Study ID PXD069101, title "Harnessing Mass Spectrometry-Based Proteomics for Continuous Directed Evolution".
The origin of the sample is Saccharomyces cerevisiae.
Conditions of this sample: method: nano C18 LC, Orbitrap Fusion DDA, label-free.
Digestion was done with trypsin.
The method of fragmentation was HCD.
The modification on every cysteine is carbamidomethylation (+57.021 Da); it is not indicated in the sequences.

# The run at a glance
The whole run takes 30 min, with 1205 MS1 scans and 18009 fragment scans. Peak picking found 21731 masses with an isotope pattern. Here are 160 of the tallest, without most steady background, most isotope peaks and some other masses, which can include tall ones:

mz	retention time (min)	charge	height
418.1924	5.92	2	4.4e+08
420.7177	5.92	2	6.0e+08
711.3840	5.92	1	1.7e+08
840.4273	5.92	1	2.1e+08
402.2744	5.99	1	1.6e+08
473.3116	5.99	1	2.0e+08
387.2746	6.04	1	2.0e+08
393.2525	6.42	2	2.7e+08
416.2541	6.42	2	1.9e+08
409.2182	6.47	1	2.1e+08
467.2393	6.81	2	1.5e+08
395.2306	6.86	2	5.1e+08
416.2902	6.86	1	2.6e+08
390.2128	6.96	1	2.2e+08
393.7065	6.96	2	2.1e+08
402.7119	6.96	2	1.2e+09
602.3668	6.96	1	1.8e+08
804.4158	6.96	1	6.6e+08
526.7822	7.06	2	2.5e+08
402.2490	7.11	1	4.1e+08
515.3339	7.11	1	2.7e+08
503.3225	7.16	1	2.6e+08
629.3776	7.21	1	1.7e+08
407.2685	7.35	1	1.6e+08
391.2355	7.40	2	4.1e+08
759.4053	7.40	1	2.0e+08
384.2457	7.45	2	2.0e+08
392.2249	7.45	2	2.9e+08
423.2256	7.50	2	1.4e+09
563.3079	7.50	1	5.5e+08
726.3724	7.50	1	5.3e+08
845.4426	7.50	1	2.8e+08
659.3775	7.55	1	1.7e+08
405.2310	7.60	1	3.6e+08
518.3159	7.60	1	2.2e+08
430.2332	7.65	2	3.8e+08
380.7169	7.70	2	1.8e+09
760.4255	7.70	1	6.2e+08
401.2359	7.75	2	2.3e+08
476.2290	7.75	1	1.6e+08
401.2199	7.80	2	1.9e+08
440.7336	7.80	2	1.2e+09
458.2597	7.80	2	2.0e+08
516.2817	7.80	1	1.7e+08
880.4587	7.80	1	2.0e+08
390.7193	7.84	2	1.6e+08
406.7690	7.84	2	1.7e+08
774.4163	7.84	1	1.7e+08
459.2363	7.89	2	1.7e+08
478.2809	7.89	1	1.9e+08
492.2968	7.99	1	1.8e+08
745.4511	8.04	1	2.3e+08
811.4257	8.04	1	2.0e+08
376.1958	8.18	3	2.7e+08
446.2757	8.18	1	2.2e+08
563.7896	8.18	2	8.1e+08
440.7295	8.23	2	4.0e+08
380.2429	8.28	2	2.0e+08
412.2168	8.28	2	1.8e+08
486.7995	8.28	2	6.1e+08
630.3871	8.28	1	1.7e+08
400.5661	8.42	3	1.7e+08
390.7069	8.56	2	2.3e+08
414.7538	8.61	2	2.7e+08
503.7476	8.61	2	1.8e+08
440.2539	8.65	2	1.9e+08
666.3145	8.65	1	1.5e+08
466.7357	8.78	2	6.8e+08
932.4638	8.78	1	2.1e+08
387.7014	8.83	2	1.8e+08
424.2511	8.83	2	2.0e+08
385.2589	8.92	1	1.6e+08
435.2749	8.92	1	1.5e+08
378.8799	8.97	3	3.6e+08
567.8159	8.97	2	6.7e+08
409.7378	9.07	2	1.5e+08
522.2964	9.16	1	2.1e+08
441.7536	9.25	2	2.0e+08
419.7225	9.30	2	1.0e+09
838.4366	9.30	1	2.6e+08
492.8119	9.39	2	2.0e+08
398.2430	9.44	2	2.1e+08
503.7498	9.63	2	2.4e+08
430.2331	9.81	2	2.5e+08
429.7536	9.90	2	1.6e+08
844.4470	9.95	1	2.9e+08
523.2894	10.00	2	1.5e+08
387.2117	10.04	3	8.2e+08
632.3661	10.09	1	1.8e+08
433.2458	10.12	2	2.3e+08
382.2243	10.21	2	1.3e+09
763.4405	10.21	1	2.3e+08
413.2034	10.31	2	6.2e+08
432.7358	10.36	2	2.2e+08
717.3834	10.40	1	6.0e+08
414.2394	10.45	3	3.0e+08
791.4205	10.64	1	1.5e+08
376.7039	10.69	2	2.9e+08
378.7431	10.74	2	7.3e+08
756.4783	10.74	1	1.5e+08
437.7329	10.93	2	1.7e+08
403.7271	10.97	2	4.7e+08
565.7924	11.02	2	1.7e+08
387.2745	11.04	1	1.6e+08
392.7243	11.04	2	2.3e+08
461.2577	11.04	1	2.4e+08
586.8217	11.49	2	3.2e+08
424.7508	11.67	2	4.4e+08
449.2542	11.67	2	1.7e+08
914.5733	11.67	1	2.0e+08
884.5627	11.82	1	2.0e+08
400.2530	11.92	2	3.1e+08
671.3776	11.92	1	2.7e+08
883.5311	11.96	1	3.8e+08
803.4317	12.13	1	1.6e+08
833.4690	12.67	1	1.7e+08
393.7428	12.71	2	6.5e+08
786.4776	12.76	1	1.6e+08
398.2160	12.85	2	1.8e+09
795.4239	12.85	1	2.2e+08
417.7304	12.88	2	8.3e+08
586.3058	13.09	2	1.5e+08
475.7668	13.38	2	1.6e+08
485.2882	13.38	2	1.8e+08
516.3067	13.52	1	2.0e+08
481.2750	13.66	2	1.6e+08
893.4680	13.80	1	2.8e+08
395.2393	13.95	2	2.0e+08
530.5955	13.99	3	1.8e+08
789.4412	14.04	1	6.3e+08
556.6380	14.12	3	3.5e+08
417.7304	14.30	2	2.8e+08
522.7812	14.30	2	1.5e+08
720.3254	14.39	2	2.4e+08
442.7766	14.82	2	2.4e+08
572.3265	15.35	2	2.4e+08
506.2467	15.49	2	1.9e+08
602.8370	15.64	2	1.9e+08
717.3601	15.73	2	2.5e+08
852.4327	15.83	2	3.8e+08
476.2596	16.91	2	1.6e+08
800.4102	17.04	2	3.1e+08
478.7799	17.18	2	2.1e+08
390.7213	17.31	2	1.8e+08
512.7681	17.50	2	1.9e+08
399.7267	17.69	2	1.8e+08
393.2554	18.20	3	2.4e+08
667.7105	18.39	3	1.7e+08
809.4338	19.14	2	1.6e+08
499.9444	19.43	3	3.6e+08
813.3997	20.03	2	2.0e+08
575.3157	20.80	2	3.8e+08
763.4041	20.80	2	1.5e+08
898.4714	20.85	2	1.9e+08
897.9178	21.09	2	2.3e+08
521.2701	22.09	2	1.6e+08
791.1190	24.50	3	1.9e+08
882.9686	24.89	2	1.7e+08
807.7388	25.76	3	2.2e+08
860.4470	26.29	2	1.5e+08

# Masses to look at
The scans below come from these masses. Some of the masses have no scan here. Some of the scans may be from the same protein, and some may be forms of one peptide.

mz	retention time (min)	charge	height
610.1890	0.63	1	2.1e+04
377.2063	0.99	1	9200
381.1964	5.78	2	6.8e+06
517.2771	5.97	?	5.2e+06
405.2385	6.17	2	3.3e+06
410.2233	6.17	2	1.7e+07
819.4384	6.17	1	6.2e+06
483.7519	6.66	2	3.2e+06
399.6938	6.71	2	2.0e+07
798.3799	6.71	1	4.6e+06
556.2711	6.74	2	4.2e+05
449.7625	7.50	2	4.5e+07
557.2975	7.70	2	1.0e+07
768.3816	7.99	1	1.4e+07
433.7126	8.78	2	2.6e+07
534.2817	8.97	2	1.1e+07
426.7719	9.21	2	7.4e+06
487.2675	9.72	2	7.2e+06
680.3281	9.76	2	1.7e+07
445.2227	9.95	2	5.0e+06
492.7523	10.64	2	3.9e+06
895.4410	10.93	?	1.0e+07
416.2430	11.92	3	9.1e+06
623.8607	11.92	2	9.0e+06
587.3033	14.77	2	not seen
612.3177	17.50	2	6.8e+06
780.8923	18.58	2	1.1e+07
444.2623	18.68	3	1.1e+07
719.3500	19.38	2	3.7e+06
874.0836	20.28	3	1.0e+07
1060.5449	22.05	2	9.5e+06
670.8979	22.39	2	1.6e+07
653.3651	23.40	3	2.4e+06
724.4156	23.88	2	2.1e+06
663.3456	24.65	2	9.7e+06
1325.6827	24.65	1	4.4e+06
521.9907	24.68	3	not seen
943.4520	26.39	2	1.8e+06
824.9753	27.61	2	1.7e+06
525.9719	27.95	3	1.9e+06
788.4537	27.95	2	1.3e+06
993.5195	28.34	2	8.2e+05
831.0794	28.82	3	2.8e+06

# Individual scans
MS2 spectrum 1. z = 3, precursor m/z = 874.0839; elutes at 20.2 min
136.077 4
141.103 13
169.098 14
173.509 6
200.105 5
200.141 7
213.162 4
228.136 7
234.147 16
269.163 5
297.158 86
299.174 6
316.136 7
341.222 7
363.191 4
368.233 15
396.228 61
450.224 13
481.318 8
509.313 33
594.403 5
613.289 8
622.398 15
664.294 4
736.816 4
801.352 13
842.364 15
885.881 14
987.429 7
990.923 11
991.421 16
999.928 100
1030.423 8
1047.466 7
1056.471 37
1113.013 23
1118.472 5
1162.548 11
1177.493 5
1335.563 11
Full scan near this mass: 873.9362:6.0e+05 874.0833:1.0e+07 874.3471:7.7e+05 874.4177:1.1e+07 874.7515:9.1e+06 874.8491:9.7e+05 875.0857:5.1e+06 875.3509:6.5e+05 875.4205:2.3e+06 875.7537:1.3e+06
Ions assigned: y2 +SK 234.147, y3 +E 363.191, y4 +S 450.224, y5 +Y 613.289, y7 +GM 801.352, y10 +GGD 1030.423, y11 +F 1177.493, y13 +GT 1335.563, y14 2+ +H 736.816, y16 2+ +PN 842.364, y17 2+ +S 885.881, y19 2+ +PM 999.928, y20 2+ +L 1056.471, y21 2+ +I 1113.013, y22 2+ +V 1162.548, b2 +PA 169.098, b3 +Q 297.158, b4 +V 396.228, b5 +I 509.313, b6 +L 622.398, y19-H2O 2+ 990.923, y19-NH3 2+ 991.421, y20-H2O 2+ 1047.466, a2 141.103, a3 269.163, a4 368.233, a5 481.318, a6 594.403, internal AQ 200.105, internal QV-CO 200.141, internal VI 213.162, internal QV 228.136, internal AQV 299.174, internal PMS 316.136, internal QVI 341.222, internal PMSPNH 664.294, imm. Y 136.077
Leading candidate: PAQVILPMSPNHGTFGGDGMYSESK
Probability: 99%
Other contenders: nothing close
From: Fatty acid synthase subunit alpha (FAS2, P19097)

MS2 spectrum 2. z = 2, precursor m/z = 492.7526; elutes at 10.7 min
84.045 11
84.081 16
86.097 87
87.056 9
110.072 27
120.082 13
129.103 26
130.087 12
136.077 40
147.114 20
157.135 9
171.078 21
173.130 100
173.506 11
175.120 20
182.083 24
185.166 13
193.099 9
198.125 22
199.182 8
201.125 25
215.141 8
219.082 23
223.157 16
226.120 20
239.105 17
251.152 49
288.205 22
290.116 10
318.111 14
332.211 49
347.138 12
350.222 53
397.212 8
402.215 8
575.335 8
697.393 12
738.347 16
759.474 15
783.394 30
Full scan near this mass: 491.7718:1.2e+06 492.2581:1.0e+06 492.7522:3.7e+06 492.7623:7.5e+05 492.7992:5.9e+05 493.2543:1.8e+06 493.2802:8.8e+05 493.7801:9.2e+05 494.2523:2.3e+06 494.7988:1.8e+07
Ions assigned: y1 +Y 182.083, y2 +G 239.105, b2 +HL 251.152, b3 +V 350.222, b5 +PQ 575.335, b8 2+ +GNG 402.215, b3-H2O 332.211, a2 223.157, internal PQ-CO 198.125, internal PQ 226.120, imm. Q-NH3 84.045, imm. L/I 86.097, imm. N 87.056, imm. H 110.072, imm. Y 136.077
Leading candidate: HLVPQGNGY
Probability: 99%
Other contenders: nothing close
From: Branched-chain-amino-acid aminotransferase, mitochondrial (BAT1, P38891)

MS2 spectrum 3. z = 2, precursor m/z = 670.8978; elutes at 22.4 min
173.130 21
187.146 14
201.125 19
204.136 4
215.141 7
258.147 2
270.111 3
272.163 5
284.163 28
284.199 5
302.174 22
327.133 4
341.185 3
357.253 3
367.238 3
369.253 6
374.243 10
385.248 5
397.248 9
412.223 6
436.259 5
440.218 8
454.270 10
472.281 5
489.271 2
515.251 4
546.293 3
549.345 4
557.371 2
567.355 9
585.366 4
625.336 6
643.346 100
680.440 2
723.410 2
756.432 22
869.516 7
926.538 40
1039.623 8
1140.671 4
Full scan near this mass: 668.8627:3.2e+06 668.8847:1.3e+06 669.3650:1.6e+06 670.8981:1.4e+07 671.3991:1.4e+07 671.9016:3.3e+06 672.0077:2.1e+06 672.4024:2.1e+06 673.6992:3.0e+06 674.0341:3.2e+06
Ions assigned: y2 +GK 204.136, y4 +GI 374.243, y5 +D 489.271, y6 +G 546.293, y7 +P 643.346, y8 +I 756.432, y9 +L 869.516, y10 +G 926.538, y11 +I 1039.623, y12 +T 1140.671, b2 +SL 201.125, b3 +T 302.174, b5 +IG 472.281, b6 +L 585.366, y7-H2O 625.336, b3-H2O 284.163, b4-H2O 397.248, b5-H2O 454.270, b6-H2O 567.355, b7-H2O 680.440, a2 173.130, a6 557.371, internal LT-CO 187.146, internal LT 215.141, internal PGD 270.111, internal TIG 272.163, internal IGL 284.199, internal PGDG 327.133, internal LTIG 385.248, internal PGDGI 440.218
Leading candidate: SLTIGLIPGDGIGK
Probability: 99%
Other contenders: nothing close
From: Homoisocitrate dehydrogenase, mitochondrial (LYS12, P40495)

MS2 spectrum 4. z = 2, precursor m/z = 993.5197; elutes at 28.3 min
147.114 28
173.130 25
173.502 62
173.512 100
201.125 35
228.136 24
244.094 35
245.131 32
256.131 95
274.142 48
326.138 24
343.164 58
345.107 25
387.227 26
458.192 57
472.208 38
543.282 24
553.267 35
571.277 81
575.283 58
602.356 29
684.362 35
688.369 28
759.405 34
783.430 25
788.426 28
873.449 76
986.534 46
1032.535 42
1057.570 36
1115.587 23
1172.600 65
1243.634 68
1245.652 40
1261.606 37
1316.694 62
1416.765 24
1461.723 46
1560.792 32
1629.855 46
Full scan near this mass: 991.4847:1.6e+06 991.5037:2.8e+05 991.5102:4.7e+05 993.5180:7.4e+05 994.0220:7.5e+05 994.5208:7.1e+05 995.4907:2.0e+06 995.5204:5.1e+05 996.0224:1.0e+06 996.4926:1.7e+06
Ions assigned: y1 +K 147.114, y5 602.356, y10 1245.652, y11 +A 1316.694, b2 +LN 228.136, b3 +D 343.164, b4 +D 458.192, b5 +L 571.277, b3-NH3 326.138, b5-H2O 553.267, a5 543.282, internal NDD 345.107
Leading candidate: LNDDLVASQELWLNDLK
Probability: 99%
Other contenders: nothing close
From: NAD-specific glutamate dehydrogenase (GDH2, P33327)

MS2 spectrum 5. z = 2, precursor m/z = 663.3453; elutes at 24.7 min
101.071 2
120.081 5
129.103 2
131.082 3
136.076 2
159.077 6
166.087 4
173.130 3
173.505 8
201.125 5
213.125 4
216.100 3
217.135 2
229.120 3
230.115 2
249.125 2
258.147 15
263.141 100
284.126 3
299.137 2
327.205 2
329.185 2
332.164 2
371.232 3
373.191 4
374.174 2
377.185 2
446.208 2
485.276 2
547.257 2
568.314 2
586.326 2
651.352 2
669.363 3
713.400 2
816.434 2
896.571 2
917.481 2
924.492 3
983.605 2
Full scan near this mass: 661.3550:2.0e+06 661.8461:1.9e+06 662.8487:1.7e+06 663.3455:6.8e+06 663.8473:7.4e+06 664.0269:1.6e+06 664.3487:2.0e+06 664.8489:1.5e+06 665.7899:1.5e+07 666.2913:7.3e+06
Ions assigned: y1 +F 166.087, y2 +P 263.141, b2 +SA 159.077, b3 +V 258.147, b4 +L 371.232, b5 +N 485.276, b6 +T 586.326, y3-H2O 373.191, y3-NH3 374.174, b6-H2O 568.314, b7-H2O 669.363, b8-H2O 816.434, b9-H2O 917.481, a2 131.082, internal NT 216.100, internal TQ 230.115, internal TF 249.125, internal VLN 327.205, internal LNT 329.185, internal FTQ 377.185, imm. Q 101.071, imm. F 120.081
Leading candidate: SAVLNTTFTQPF
Probability: 99%
Other contenders: nothing close
From: Non-selective voltage-gated ion channel 1 (POR1, P04840)

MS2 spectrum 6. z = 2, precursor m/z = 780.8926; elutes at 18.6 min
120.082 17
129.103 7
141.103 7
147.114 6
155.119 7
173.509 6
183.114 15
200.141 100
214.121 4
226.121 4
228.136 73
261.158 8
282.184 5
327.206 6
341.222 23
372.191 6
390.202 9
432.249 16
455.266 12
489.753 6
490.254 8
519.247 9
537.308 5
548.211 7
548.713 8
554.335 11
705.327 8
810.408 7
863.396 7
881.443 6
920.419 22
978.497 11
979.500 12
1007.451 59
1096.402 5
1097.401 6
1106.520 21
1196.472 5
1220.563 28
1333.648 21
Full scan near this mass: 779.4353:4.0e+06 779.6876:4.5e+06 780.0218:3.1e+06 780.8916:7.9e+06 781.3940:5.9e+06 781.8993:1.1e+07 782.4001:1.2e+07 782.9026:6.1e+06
Ions assigned: y1 +K 147.114, y2 +N 261.158, y3 +E 390.202, y4 +E 519.247, y5 +W 705.327, y7 +GT 863.396, y8 +G 920.419, y9 +S 1007.451, y10 +V 1106.520, y11 +N 1220.563, y12 +L 1333.648, b2 +NI 228.136, b3 +L 341.222, b4 +N 455.266, b5 +V 554.335, y1-H2O 129.103, y3-H2O 372.191, b5-NH3 537.308, a2 200.141, internal NV 214.121, internal LNV 327.206
Leading candidate: NILNVSGGTWEENK
Probability: 99%
Other contenders: nothing close
From: Multifunctional tryptophan biosynthesis protein (TRP3, P00937)

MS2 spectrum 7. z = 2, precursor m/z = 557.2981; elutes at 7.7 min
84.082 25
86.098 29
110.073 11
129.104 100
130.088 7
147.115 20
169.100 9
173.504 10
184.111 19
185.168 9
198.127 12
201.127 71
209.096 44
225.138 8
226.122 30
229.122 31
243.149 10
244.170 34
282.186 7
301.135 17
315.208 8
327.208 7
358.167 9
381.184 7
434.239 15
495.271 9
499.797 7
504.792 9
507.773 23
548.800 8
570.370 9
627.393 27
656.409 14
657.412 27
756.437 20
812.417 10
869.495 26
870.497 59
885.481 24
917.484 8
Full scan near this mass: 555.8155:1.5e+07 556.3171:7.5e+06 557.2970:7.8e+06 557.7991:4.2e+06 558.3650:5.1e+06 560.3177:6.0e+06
Ions assigned: y1 +K 147.115, y2 +P 244.170, y5 +PTK 570.370, y6 +G 627.393, y7 +E 756.437, y8 +E 885.481, b2 +DL 229.122, b3 +E 358.167, y1-H2O 129.104, y1-NH3 130.088, y8-H2O 2+ 434.239, a2 201.127, internal PTK 327.208, imm. K-NH3 84.082, imm. L/I 86.098
Leading candidate: DLEEGPTKPK
Probability: 99%
Other contenders: nothing close
From: Peptidyl-prolyl cis-trans isomerase (FPR3, P38911)

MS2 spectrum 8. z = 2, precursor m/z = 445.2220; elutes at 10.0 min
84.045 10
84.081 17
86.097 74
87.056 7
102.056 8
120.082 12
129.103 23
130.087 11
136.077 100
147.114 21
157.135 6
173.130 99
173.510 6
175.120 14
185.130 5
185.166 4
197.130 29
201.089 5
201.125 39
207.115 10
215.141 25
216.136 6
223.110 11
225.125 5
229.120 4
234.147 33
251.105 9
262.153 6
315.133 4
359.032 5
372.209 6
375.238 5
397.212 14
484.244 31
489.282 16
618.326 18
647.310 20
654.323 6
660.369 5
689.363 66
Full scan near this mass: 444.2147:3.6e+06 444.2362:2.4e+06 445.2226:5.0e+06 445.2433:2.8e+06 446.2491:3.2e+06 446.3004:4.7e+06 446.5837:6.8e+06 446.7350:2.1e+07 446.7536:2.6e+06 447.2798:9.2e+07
Ions assigned: y1 +K 147.114, y2 +S 234.147, y3 +Y 397.212, y4 +S 484.244, y5 +Y 647.310, y1-H2O 129.103, y1-NH3 130.087, y2-H2O 216.136, b2-H2O 225.125, a1 102.056, a2 215.141, internal YS-CO 223.110, internal YS 251.105, imm. E-H2O 84.045, imm. K-NH3 84.081, imm. L/I 86.097, imm. Y 136.077
Leading candidate: ELYSYSK
Probability: 99%
Other contenders: nothing close
From: Multifunctional tryptophan biosynthesis protein (TRP3, P00937)

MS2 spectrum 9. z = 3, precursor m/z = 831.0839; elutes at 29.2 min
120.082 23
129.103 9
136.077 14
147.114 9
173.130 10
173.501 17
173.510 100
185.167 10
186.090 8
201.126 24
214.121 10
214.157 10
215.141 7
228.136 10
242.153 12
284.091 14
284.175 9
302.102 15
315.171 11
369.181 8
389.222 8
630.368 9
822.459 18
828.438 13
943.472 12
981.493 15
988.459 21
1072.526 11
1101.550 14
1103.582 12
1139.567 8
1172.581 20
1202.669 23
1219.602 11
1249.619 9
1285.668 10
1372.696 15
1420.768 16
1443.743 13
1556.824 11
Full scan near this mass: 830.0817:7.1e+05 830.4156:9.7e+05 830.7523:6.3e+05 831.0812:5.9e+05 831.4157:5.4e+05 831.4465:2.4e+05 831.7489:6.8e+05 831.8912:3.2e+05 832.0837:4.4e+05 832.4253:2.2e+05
Ions assigned: y1 +K 147.114, y2 +H 284.175, y8 988.459, y9 +L 1101.550, y10 +A 1172.581, y11 +L 1285.668, y12 +S 1372.696, y13 +A 1443.743, y14 +L 1556.824, y21 2+ 1139.567, b3 +GGV 214.121, b4 +T 315.171, y1-H2O 129.103, imm. F 120.082
Leading candidate: GGVTSSSMEVLASLALNDNDFVHK
Probability: 99%
Other contenders: nothing close
From: NAD-specific glutamate dehydrogenase (GDH2, P33327)

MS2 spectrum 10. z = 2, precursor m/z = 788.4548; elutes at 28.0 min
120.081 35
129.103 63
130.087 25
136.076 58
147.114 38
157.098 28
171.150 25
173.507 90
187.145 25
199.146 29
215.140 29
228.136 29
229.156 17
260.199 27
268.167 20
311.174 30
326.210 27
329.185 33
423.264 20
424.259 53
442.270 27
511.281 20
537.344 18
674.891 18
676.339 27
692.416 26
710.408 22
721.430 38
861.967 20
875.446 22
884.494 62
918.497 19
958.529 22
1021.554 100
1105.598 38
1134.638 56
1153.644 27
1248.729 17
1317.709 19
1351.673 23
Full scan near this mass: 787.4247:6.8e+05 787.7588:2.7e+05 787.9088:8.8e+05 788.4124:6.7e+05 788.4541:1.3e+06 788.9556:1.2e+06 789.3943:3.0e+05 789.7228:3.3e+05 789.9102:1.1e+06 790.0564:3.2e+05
Ions assigned: y1 +K 147.114, y2 +L 260.199, y3 +Y 423.264, y6 +GLQ 721.430, y7 +Y 884.494, y8 +H 1021.554, y8 2+ 511.281, y9 +I 1134.638, y11 2+ +TL 674.891, y12 2+ +A 710.408, b2 +GV 157.098, b3 +A 228.136, b4 +T 329.185, b5 +L 442.270, b7 +IH 692.416, b11 1153.644, y1-NH3 130.087, b4-H2O 311.174, b5-H2O 424.259, b6-H2O 537.344, a2 129.103, internal TL-CO 187.145, internal TL 215.140, imm. Y 136.076
Leading candidate: GVATLIHYGLQYLK
Probability: 99%
Other contenders: nothing close
From: Ran GTPase-activating protein 1 (RNA1, P11745)

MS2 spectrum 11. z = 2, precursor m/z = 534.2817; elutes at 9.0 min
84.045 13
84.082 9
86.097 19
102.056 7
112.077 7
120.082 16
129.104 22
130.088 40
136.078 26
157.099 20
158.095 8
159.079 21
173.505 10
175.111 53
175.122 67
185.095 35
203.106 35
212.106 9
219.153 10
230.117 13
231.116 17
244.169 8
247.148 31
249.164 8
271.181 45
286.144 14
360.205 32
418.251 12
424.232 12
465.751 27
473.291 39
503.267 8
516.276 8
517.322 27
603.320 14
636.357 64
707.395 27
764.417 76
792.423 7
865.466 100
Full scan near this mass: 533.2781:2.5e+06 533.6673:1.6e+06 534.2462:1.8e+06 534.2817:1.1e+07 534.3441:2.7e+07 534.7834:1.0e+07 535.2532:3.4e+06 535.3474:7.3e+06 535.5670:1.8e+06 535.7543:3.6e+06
Ions assigned: y1 +R 175.122, y3 +AN 360.205, y4 +I 473.291, y5 +Y 636.357, y6 +A 707.395, y7 +G 764.417, y8 +T 865.466, b2 +TT 203.106, y1-NH3 158.095, y8-H2O 2+ 424.232, b2-H2O 185.095, b3-H2O 286.144, a2 175.111, internal TG 159.079, internal TGA-H2O 212.106, internal TGA 230.117, imm. L/I 86.097, imm. Y 136.078
Leading candidate: TTTGAYIANR
Probability: 99%
Other contenders: nothing close
From: Proteasome subunit beta type-1 (PRE3, P38624)

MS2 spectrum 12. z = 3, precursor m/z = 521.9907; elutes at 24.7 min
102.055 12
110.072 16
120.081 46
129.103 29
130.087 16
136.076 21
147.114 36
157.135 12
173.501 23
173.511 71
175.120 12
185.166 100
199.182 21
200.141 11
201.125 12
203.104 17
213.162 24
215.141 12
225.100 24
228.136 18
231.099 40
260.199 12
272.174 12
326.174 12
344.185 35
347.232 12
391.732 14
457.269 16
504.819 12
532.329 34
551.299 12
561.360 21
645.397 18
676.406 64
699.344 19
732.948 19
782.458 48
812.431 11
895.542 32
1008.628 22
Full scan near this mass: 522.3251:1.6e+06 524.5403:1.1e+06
Ions assigned: y1 +K 147.114, y2 +L 260.199, y3 +S 347.232, y6 +NAI 645.397, y7 +H 782.458, y7 2+ 391.732, y8 +L 895.542, y9 +L 1008.628, y9 2+ 504.819, y10 2+ +L 561.360, y12 2+ +TE 676.406, y13 2+ +L 732.948, b2 +VL 213.162, y1-H2O 129.103, y1-NH3 130.087, a2 185.166, internal IS 201.125, internal TE-CO 203.104, internal LT 215.141, internal TE 231.099, internal LTE-H2O 326.174, internal LTE 344.185, internal LTEL 457.269, imm. E 102.055, imm. H 110.072
Leading candidate: VLTELLLHNAISLK
Probability: 99%
Other contenders: nothing close
From: Translation initiation factor eIF2B subunit delta (GCD2, P12754)

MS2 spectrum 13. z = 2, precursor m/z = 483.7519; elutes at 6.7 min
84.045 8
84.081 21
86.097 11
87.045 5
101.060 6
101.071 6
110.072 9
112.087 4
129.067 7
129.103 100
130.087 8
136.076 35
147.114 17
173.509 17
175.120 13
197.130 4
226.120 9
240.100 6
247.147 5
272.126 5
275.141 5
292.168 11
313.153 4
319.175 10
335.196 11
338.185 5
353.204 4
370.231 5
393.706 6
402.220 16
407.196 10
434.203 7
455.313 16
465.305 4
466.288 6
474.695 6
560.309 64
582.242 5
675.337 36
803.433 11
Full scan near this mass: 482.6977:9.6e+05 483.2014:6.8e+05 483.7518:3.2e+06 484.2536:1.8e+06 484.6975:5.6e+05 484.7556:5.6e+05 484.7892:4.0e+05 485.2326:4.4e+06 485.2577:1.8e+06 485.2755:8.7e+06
Ions assigned: y1 +K 147.114, y3 +ST 335.196, y5 +PQ 560.309, y6 +D 675.337, y7 +K 803.433, y7 2+ 402.220, b2 +YK 292.168, b3 +D 407.196, y1-H2O 129.103, y1-NH3 130.087, y7-NH3 2+ 393.706, b2-NH3 275.141, internal PQ 226.120, internal PQS 313.153, imm. Q-NH3 84.045, imm. K-NH3 84.081, imm. Q 101.071, imm. Y 136.076
Leading candidate: YKDPQSTK
Probability: 99%
Other contenders: nothing close
From: Sphingolipid long chain base-responsive protein LSP1 (LSP1, Q12230)

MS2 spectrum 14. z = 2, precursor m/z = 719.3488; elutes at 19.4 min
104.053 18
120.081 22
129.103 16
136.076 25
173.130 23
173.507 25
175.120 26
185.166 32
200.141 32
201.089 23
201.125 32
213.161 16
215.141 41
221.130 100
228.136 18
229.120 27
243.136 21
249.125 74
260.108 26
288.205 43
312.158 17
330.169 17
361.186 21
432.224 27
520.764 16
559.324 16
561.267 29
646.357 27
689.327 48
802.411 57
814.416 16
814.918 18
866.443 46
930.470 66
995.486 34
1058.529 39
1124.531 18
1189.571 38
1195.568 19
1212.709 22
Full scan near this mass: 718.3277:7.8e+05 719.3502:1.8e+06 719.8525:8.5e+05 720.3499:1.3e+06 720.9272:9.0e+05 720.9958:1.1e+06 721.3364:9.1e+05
Ions assigned: y1 +R 175.120, y3 +GE 361.186, y4 +A 432.224, y5 +E 561.267, y6 +Q 689.327, y7 +L 802.411, y8 +Q 930.470, y9 +Q 1058.529, y10 +M 1189.571, b2 +TF 249.125, y9-H2O 2+ 520.764, a2 221.130, internal EA 201.089, internal MQ 260.108, imm. M 104.053, imm. F 120.081
Leading candidate: TFMQQLQEAGER
Probability: 99%
Other contenders: nothing close
From: Very-long-chain 3-oxoacyl-CoA reductase (IFA38, P38286) (or a close relative)

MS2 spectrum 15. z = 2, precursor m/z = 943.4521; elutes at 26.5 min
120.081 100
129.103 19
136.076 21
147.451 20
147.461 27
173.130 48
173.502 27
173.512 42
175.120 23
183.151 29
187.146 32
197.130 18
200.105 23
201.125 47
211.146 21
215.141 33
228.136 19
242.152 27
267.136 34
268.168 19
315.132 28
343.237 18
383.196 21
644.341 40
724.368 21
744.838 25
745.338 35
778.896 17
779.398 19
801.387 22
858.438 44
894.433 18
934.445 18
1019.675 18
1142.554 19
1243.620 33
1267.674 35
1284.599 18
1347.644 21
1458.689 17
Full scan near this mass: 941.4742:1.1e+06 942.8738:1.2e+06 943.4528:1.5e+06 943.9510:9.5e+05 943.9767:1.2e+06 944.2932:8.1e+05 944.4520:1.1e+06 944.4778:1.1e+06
Ions assigned: y2 +FT 267.136, y12 1458.689, b2 +QA 200.105, b3 +D 315.132, b13-H2O 2+ 744.838, b13-NH3 2+ 745.338, b14-H2O 2+ 801.387, p-H2O 2+ 934.445, imm. F 120.081, imm. Y 136.076
Leading candidate: QADIGEYLRDEDTLFT
Probability: 90%
Other contenders: nothing close
From: 60S ribosome subunit biogenesis protein NIP7 (NIP7, Q08962)

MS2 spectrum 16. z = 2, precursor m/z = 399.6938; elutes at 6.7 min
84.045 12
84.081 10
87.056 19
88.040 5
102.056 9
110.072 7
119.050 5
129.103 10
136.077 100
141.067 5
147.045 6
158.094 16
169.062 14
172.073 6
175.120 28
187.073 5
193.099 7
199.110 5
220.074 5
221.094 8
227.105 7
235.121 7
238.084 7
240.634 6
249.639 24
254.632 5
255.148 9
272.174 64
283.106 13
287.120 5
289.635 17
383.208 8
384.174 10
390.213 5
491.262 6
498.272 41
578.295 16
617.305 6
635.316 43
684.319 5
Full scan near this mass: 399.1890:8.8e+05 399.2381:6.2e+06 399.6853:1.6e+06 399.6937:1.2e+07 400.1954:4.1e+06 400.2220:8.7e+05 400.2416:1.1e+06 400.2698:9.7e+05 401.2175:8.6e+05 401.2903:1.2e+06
Ions assigned: y1 +R 175.120, y3 +NT 390.213, y4 +T 491.262, y5 +S 578.295, y6 +G 635.316, b2 +YG 221.094, y1-NH3 158.094, y6-H2O 617.305, a2 193.099, imm. N 87.056, imm. Y 136.077
Leading candidate: YGSTNTR
Probability: 95%
Other contenders: nothing close
From: Multiprotein-bridging factor 1 (MBF1, O14467)

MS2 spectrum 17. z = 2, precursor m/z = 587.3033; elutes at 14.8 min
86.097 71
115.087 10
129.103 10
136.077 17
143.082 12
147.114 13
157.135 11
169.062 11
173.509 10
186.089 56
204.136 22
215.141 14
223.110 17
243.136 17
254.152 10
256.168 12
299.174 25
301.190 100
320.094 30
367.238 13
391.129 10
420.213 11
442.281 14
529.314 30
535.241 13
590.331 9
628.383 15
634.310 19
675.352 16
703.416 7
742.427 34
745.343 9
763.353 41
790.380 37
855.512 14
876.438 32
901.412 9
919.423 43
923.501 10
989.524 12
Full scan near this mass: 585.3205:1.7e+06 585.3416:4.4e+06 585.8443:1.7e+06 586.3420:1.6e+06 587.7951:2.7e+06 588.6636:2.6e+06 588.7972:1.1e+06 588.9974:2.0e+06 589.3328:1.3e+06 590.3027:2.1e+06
Ions assigned: y5 590.331, y6 +L 703.416, y8 +GY 923.501, a2 223.110, imm. L/I 86.097, imm. Y 136.077
Leading candidate: SYGYLTVTNR
Probability: 90%
Other contenders: nothing close
From: Cytosolic neutral trehalase (NTH1, P32356)

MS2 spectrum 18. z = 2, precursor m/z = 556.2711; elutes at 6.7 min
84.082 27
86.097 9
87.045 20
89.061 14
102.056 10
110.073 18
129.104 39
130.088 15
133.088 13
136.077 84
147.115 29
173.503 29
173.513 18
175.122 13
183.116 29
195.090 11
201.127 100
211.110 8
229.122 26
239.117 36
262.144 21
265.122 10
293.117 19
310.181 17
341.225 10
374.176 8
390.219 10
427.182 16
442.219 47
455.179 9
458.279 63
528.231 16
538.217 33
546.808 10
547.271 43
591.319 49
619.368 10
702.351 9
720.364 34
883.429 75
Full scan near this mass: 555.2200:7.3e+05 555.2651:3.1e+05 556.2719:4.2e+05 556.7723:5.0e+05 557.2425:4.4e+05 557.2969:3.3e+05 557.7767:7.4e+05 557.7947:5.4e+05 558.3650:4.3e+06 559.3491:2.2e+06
Ions assigned: y1 +K 147.115, y2 +D 262.144, y5 +SNK 591.319, y6 +E 720.364, y7 +Y 883.429, y7 2+ 442.219, b2 +EV 229.122, y1-H2O 129.104, y1-NH3 130.088, y6-H2O 702.351, b2-H2O 211.110, b3-H2O 374.176, a1 102.056, a2 201.127, p-H2O 2+ 547.271, internal YE-CO 265.122, internal YE 293.117, imm. K-NH3 84.082, imm. Y 136.077
Leading candidate: EVYESNKDK
Probability: 99%
Other contenders: nothing close
From: Homoisocitrate dehydrogenase, mitochondrial (LYS12, P40495)

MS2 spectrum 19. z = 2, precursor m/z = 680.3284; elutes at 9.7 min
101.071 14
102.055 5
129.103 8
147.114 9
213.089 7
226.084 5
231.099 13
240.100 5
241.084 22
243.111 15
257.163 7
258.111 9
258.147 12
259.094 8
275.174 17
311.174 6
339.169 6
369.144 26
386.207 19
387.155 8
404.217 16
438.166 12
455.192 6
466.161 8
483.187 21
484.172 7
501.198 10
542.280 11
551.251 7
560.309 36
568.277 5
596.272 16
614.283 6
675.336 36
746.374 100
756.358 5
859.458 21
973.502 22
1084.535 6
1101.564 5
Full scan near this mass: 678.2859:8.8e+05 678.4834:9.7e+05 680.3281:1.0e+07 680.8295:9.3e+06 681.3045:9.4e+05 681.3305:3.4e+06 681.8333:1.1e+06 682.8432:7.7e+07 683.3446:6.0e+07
Ions assigned: y1 +K 147.114, y2 +Q 275.174, y3 +E 404.217, y5 +GV 560.309, y6 +D 675.336, y7 +A 746.374, y8 +I 859.458, y9 +N 973.502, y10 +Q 1101.564, b2 +EE 259.094, b3 +Q 387.155, b4 +N 501.198, b5 +I 614.283, y1-H2O 129.103, y2-H2O 257.163, y2-NH3 258.147, y3-H2O 386.207, y10-NH3 1084.535, y10-H2O 2+ 542.280, b2-H2O 241.084, b3-H2O 369.144, b4-H2O 483.187, b4-NH3 484.172, b5-H2O 596.272, a1 102.055, a2 231.099, internal EQ-H2O 240.100, internal QN 243.111, internal EQ 258.111, imm. Q 101.071
Leading candidate: EEQNIADGVEQK
Probability: 99%
Other contenders: nothing close
From: Protein ZEO1 (ZEO1, Q08245)

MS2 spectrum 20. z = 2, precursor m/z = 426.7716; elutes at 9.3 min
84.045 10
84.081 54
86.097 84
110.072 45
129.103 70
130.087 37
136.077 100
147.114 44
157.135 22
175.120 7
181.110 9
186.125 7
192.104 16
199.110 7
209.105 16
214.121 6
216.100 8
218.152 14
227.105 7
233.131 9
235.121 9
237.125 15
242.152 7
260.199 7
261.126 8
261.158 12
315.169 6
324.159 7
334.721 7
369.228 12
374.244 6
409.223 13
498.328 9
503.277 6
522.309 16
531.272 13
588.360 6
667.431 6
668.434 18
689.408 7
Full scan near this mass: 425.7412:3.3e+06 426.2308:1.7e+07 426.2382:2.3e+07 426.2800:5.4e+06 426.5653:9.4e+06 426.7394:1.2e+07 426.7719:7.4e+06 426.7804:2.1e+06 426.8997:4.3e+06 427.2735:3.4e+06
Ions assigned: y1 +K 147.114, y2 +A 218.152, b2 +HA 209.105, b4 +SL 409.223, b5 +I 522.309, y1-H2O 129.103, y1-NH3 130.087, a2 181.110, imm. K-NH3 84.081, imm. L/I 86.097, imm. H 110.072
Leading candidate: HASLILAK
Probability: 99%
Other contenders: nothing close
From: Ran GTPase-activating protein 1 (RNA1, P11745)

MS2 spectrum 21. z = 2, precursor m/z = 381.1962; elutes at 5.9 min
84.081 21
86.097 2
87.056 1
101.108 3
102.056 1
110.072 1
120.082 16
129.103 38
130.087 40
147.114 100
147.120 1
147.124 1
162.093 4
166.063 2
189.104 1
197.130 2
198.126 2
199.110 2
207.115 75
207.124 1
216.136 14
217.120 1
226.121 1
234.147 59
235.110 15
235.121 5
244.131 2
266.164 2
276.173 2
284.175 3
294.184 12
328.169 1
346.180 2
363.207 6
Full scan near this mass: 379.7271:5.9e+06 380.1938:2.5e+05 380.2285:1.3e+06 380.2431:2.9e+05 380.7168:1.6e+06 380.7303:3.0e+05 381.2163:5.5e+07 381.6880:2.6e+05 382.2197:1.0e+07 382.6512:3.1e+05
Ions assigned: -
Leading candidate: not identified

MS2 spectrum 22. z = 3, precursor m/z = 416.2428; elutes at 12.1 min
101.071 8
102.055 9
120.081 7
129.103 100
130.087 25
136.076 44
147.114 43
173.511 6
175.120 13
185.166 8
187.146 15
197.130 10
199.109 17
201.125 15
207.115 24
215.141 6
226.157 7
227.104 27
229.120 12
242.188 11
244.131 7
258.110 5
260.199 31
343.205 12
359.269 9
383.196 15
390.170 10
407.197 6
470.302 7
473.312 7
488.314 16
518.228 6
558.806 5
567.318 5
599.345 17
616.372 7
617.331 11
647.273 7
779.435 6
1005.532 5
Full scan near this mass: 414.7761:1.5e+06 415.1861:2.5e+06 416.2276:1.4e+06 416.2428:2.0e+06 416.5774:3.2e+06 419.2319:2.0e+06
Ions assigned: y1 +K 147.114, y2 +I 260.199, y3 +V 359.269, y4 +E 488.314, y5 +Q 616.372, y6 +Y 779.435, y8 +PE 1005.532, y9 2+ +K 567.318, b2 +LK 242.188, y1-H2O 129.103, y1-NH3 130.087, y4-H2O 470.302, y5-NH3 599.345, y9-NH3 2+ 558.806, internal PEY 390.170, internal PEYQ 518.228, internal PEYQE 647.273, imm. Q 101.071, imm. E 102.055, imm. Y 136.076
Leading candidate: LKPEYQEVIK
Probability: 99%
Other contenders: nothing close
From: Squalene synthase ERG9 (ERG9, P29704)

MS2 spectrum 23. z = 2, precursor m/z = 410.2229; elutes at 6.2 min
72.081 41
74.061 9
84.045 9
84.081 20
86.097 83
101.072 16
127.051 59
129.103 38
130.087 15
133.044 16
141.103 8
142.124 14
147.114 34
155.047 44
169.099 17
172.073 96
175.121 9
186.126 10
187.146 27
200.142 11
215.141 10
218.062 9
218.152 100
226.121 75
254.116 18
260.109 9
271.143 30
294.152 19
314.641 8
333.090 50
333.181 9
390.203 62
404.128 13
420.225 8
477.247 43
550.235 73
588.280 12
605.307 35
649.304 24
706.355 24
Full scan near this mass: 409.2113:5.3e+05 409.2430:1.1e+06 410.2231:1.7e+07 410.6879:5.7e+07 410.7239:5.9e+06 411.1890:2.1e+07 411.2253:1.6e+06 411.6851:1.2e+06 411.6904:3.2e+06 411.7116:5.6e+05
Ions assigned: y1 +R 175.121, y4 +SGT 420.225, y5 +G 477.247, y6 +Q 605.307, y7 +T 706.355, b2 +IT 215.141, y6-NH3 588.280, y6-H2O 2+ 294.152, a2 187.146, imm. T 74.061, imm. Q-NH3 84.045, imm. L/I 86.097, imm. Q 101.072
Leading candidate: ITQGSGTR
Probability: 99%
Other contenders: nothing close
From: Non-classical export protein 2 (NCE102, Q12207)
Probable co-eluting peptide: GNVCGDAK/2 at m/z 410.69, with y1 147.114, b2 172.073, y2 218.152, b3 271.143, y3 333.181, y4 390.203, y5 550.235, y6 649.304

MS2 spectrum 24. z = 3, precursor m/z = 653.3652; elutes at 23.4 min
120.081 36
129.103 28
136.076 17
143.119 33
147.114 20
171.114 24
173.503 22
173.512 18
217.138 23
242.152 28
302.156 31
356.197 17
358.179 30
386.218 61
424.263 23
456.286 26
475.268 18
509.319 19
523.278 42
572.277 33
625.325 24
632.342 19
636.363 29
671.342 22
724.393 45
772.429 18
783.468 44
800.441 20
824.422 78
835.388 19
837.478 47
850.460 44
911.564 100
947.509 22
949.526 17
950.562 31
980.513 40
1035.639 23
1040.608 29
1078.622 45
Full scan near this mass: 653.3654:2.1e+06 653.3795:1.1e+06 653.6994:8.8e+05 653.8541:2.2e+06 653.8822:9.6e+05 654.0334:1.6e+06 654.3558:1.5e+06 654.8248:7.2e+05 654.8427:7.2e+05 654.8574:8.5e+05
Ions assigned: y1 +K 147.114, y8 911.564, y8 2+ 456.286, y9 +E 1040.608, y14 2+ 772.429, b2 +GL 171.114, b3 +M 302.156, y1-H2O 129.103, a2 143.119, internal LGA 242.152, imm. F 120.081
Leading candidate: GLMLGAEFVEPPTEVIKK
Probability: 90%
Other contenders: nothing close
From: Acetylornithine aminotransferase, mitochondrial (ARG8, P18544)

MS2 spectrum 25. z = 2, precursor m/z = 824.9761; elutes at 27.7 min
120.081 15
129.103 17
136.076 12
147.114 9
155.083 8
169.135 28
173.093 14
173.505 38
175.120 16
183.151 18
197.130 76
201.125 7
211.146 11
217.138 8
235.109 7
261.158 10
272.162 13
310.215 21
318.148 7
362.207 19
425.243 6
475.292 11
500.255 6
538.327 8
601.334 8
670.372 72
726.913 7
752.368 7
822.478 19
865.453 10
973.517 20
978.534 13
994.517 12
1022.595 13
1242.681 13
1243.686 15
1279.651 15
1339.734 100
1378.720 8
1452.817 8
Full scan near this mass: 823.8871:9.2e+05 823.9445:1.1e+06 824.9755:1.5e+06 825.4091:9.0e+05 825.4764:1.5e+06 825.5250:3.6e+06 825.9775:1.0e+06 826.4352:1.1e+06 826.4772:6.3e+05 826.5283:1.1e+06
Ions assigned: y1 +K 147.114, y2 +N 261.158, y3 +T 362.207, y4 +I 475.292, y7 +SFL 822.478, y9 +SI 1022.595, y11 +GY 1242.681, y12 +P 1339.734, y12 2+ 670.372, y13 +I 1452.817, y13 2+ 726.913, b2 +VP 197.130, b3 +I 310.215, y1-H2O 129.103, a2 169.135, internal PG 155.083, internal PI-CO 183.151, internal SI 201.125, internal PI 211.146, internal SF 235.109, internal PGY 318.148, imm. F 120.081, imm. Y 136.076, y11 13C 1243.686
Leading candidate: VPIPGYSISFLITNK
Probability: 99%
Other contenders: nothing close
From: Actin-related protein 2/3 complex subunit 4 (ARC19, P33204)

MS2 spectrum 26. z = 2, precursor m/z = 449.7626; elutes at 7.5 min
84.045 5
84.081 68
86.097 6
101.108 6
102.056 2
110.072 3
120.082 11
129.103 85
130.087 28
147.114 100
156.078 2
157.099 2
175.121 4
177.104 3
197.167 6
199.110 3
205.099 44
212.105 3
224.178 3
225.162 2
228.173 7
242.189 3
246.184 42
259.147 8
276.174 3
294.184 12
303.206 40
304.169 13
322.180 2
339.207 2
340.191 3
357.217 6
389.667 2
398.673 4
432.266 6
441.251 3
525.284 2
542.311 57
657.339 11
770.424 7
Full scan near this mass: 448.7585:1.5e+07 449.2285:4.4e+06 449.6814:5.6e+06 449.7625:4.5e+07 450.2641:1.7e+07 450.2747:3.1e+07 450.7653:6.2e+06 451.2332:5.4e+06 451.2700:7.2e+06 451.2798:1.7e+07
Ions assigned: y1 +R 175.121, y5 542.311, y6 +D 657.339, y7 +L 770.424, b2 +KL 242.189, b3 +D 357.217, y5-NH3 525.284, b2-H2O 224.178, b2-NH3 225.162, b3-H2O 339.207, b3-NH3 340.191, a1 101.108, p-NH3 2+ 441.251, imm. K-NH3 84.081, imm. L/I 86.097
Leading candidate: KLDPNVGR
Probability: 99%
Other contenders: nothing close
From: Multiprotein-bridging factor 1 (MBF1, O14467)

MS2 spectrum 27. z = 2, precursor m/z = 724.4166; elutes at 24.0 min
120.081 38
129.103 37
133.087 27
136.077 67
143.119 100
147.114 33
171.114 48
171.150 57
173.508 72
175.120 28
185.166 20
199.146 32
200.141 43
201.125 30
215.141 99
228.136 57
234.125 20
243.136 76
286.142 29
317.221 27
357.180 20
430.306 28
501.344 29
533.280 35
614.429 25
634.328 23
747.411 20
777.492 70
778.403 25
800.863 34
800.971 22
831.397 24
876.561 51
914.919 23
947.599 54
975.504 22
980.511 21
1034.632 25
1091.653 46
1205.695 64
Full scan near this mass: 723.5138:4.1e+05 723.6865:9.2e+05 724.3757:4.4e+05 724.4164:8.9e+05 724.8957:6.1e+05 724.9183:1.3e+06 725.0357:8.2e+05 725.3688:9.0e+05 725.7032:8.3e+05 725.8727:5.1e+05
Ions assigned: y1 +K 147.114, y3 +GL 317.221, y4 +L 430.306, y5 +A 501.344, y6 +L 614.429, y7 +Y 777.492, y8 +V 876.561, y9 +A 947.599, y10 +S 1034.632, y11 +G 1091.653, y12 +N 1205.695, b2 +LE 243.136, b3 +N 357.180, y1-H2O 129.103, a2 215.141, internal AV-CO 143.119, internal AV 171.114, imm. Y 136.077
Leading candidate: LENGSAVYLALGLK
Probability: 99%
Other contenders: nothing close
From: Ran GTPase-activating protein 1 (RNA1, P11745)

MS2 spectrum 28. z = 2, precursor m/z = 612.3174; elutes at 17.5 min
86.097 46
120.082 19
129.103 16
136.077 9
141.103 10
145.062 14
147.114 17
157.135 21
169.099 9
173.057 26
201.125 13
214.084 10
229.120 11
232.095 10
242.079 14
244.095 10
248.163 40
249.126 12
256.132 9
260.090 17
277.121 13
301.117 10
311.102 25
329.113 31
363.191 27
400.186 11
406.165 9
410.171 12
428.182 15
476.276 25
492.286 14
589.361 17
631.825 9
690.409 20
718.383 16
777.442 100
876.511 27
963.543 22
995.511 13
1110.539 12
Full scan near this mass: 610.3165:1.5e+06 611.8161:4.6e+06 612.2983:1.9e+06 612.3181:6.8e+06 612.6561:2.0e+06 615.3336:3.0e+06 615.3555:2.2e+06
Ions assigned: y1 +K 147.114, y5 589.361, y9 995.511, y10 +D 1110.539, b2 +ID 229.120, y1-H2O 129.103, a2 201.125, imm. L/I 86.097, imm. F 120.082
Leading candidate: IDGSFDEVTLK
Probability: 90%
Other contenders: nothing close
From: Phosphate system positive regulatory protein PHO81 (PHO81, P17442)

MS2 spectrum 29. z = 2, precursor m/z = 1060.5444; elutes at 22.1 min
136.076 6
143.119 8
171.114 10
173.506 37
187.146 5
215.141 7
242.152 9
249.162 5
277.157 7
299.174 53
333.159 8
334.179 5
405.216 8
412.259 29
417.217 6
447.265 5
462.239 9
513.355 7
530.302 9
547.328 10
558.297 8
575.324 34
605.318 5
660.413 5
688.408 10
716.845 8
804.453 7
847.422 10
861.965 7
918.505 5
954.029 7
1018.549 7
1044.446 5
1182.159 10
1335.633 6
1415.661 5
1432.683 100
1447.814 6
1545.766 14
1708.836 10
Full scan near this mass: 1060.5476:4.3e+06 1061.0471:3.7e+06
Ions assigned: y5 605.318, y7 +NQ 847.422, y11 1335.633, y12 +P 1432.683, y12 2+ 716.845, y13 +I 1545.766, y14 +Y 1708.836, b2 +GI 171.114, b3 +Q 299.174, b4 +I 412.259, b5 +Y 575.324, b6 +I 688.408, y12-NH3 1415.661, b5-NH3 558.297, a2 143.119, a5 547.328, a6 660.413, internal IQ 242.152, internal IY-CO 249.162, internal IY 277.157, internal QIY 405.216, imm. Y 136.076
Leading candidate: GIQIYIPTQCVNQSELEK
Probability: 90%
Other contenders: nothing close
From: Hydroxymethylglutaryl-CoA synthase (ERG13, P54839)

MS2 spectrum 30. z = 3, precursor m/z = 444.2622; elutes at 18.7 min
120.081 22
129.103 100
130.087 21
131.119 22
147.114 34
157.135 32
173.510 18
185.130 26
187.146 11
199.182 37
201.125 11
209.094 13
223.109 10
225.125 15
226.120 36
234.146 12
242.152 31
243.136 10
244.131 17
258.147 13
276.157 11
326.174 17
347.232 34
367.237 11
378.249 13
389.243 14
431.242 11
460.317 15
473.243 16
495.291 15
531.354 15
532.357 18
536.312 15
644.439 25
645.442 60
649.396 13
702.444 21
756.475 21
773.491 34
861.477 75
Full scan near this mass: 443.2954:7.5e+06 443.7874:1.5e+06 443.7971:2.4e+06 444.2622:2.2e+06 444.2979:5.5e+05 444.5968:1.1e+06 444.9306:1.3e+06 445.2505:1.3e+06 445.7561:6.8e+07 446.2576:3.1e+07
Ions assigned: y1 +K 147.114, y2 +E 276.157, y3 +L 389.243, y4 +F 536.312, y5 +I 649.396, y7 +PD 861.477, y7 2+ 431.242, y8 2+ +K 495.291, y1-H2O 129.103, y1-NH3 130.087, y2-H2O 258.147, a2 199.182, internal PDI 326.174, internal PDIF 473.243, imm. F 120.081
Leading candidate: LLDKPDIFLEK
Probability: 99%
Other contenders: nothing close
From: Vacuolar transporter chaperone 3 complex subunit 3 (VTC3, Q02725)
Probable co-eluting peptide: IQIAISLK/2 at m/z 443.30, with b2 242.152, y3 347.232, y4 460.317, y5 531.354, y6 644.439

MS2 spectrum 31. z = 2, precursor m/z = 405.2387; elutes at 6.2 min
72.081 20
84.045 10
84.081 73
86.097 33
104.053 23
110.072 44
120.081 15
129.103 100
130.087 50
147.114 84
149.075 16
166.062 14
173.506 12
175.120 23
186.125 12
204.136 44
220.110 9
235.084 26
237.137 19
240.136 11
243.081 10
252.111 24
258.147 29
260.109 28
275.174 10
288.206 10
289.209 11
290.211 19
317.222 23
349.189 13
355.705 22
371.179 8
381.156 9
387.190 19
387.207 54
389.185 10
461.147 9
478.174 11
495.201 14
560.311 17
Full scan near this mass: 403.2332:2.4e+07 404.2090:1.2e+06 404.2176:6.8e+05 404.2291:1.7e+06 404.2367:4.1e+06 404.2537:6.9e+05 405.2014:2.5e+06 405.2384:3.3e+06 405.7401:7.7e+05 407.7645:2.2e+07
Ions assigned: y1 +K 147.114, y2 +G 204.136, y6 2+ 355.705, b2 +VH 237.137, y1-H2O 129.103, y1-NH3 130.087, y2-H2O 186.125, imm. V 72.081, imm. Q-NH3 84.045, imm. K-NH3 84.081, imm. L/I 86.097, imm. H 110.072
Leading candidate: VHQLQGK
Probability: 95%
Other contenders: nothing close
From: Protein RFS1 (RFS1, P38234)

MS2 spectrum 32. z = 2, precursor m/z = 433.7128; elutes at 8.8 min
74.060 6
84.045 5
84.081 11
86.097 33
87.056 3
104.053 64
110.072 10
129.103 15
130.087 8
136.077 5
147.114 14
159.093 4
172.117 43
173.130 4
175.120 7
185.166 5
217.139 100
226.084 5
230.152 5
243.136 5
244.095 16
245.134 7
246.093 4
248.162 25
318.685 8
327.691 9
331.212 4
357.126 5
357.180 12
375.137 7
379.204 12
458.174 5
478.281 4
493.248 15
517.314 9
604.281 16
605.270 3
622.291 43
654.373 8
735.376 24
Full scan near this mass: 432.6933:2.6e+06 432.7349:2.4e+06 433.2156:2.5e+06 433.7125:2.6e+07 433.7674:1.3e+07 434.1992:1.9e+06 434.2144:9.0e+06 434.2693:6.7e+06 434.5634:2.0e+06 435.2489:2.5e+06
Ions assigned: y1 +K 147.114, y2 +T 248.162, y3 +M 379.204, y4 +N 493.248, y5 +E 622.291, y6 +I 735.376, b2 +MI 245.134, y1-H2O 129.103, y1-NH3 130.087, y2-H2O 230.152, y5-H2O 604.281, y5-NH3 605.270, a2 217.139, internal EN-H2O 226.084, internal IE 243.136, internal EN 244.095, internal NM 246.093, internal ENM-H2O 357.126, internal IEN 357.180, internal ENM 375.137, imm. T 74.060, imm. E-H2O 84.045, imm. K-NH3 84.081, imm. L/I 86.097, imm. N 87.056, imm. M 104.053
Leading candidate: MIENMTK
Probability: 99%
Other contenders: nothing close
From: Fatty acid synthase subunit alpha (FAS2, P19097)

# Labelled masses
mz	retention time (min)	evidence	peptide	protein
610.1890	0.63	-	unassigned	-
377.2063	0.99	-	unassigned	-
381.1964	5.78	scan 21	unassigned	-
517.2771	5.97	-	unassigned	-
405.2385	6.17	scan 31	VHQLQGK	RFS1
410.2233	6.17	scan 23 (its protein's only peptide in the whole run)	ITQGSGTR	NCE102 (rests on one peptide)
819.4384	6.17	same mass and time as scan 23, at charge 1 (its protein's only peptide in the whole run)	ITQGSGTR	NCE102 (rests on one peptide)
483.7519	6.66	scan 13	YKDPQSTK	LSP1
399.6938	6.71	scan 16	YGSTNTR	MBF1
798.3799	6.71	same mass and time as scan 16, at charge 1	YGSTNTR	MBF1
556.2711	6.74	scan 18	EVYESNKDK	LYS12
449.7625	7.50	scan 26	KLDPNVGR	MBF1
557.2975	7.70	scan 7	DLEEGPTKPK	FPR3
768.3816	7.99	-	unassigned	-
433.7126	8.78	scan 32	MIENMTK	FAS2
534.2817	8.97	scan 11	TTTGAYIANR	PRE3
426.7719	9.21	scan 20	HASLILAK	RNA1
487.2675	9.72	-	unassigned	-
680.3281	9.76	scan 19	EEQNIADGVEQK	ZEO1
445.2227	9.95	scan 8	ELYSYSK	TRP3
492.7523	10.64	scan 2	HLVPQGNGY	BAT1
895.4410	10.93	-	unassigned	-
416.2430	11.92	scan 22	LKPEYQEVIK	ERG9
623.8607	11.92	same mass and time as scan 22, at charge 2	LKPEYQEVIK	ERG9
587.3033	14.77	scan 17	SYGYLTVTNR	NTH1
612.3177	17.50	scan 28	IDGSFDEVTLK	PHO81
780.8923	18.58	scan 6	NILNVSGGTWEENK	TRP3
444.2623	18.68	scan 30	LLDKPDIFLEK	VTC3
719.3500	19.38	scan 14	TFMQQLQEAGER	IFA38 (or a close relative)
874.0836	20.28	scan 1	PAQVILPMSPNHGTFGGDGMYSESK	FAS2
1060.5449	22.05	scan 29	GIQIYIPTQCVNQSELEK	ERG13
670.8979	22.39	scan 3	SLTIGLIPGDGIGK	LYS12
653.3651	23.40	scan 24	GLMLGAEFVEPPTEVIKK	ARG8
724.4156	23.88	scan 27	LENGSAVYLALGLK	RNA1
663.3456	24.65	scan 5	SAVLNTTFTQPF	POR1
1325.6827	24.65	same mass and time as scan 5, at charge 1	SAVLNTTFTQPF	POR1
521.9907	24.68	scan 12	VLTELLLHNAISLK	GCD2
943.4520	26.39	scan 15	QADIGEYLRDEDTLFT	NIP7
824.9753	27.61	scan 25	VPIPGYSISFLITNK	ARC19
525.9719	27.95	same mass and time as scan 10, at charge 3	GVATLIHYGLQYLK	RNA1
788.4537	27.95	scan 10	GVATLIHYGLQYLK	RNA1
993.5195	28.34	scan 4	LNDDLVASQELWLNDLK	GDH2
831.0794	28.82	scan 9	GGVTSSSMEVLASLALNDNDFVHK	GDH2

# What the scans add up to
- Scans 1 and 32: 2 peptides of Fatty acid synthase subunit alpha (FAS2, P19097). These scans cover residues 819-843 and 1755-1761 of its 1887 residues.
- Scans 3 and 18: 2 peptides of Homoisocitrate dehydrogenase, mitochondrial (LYS12, P40495). These scans cover residues 23-36 and 223-231 of its 371 residues.
- Scans 4 and 9: 2 peptides of NAD-specific glutamate dehydrogenase (GDH2, P33327). These scans cover residues 920-943 and 1003-1019 of its 1092 residues.
- Scans 6 and 8: 2 peptides of Multifunctional tryptophan biosynthesis protein (TRP3, P00937). These scans cover residues 196-209 and 377-383 of its 484 residues.
- Scans 10, 20 and 27: 3 peptides of Ran GTPase-activating protein 1 (RNA1, P11745). These scans cover residues 185-198, 218-231 and 246-253 of its 407 residues.
- Scans 16 and 26: 2 peptides of Multiprotein-bridging factor 1 (MBF1, O14467). These scans cover residues 48-54 and 76-83 of its 151 residues.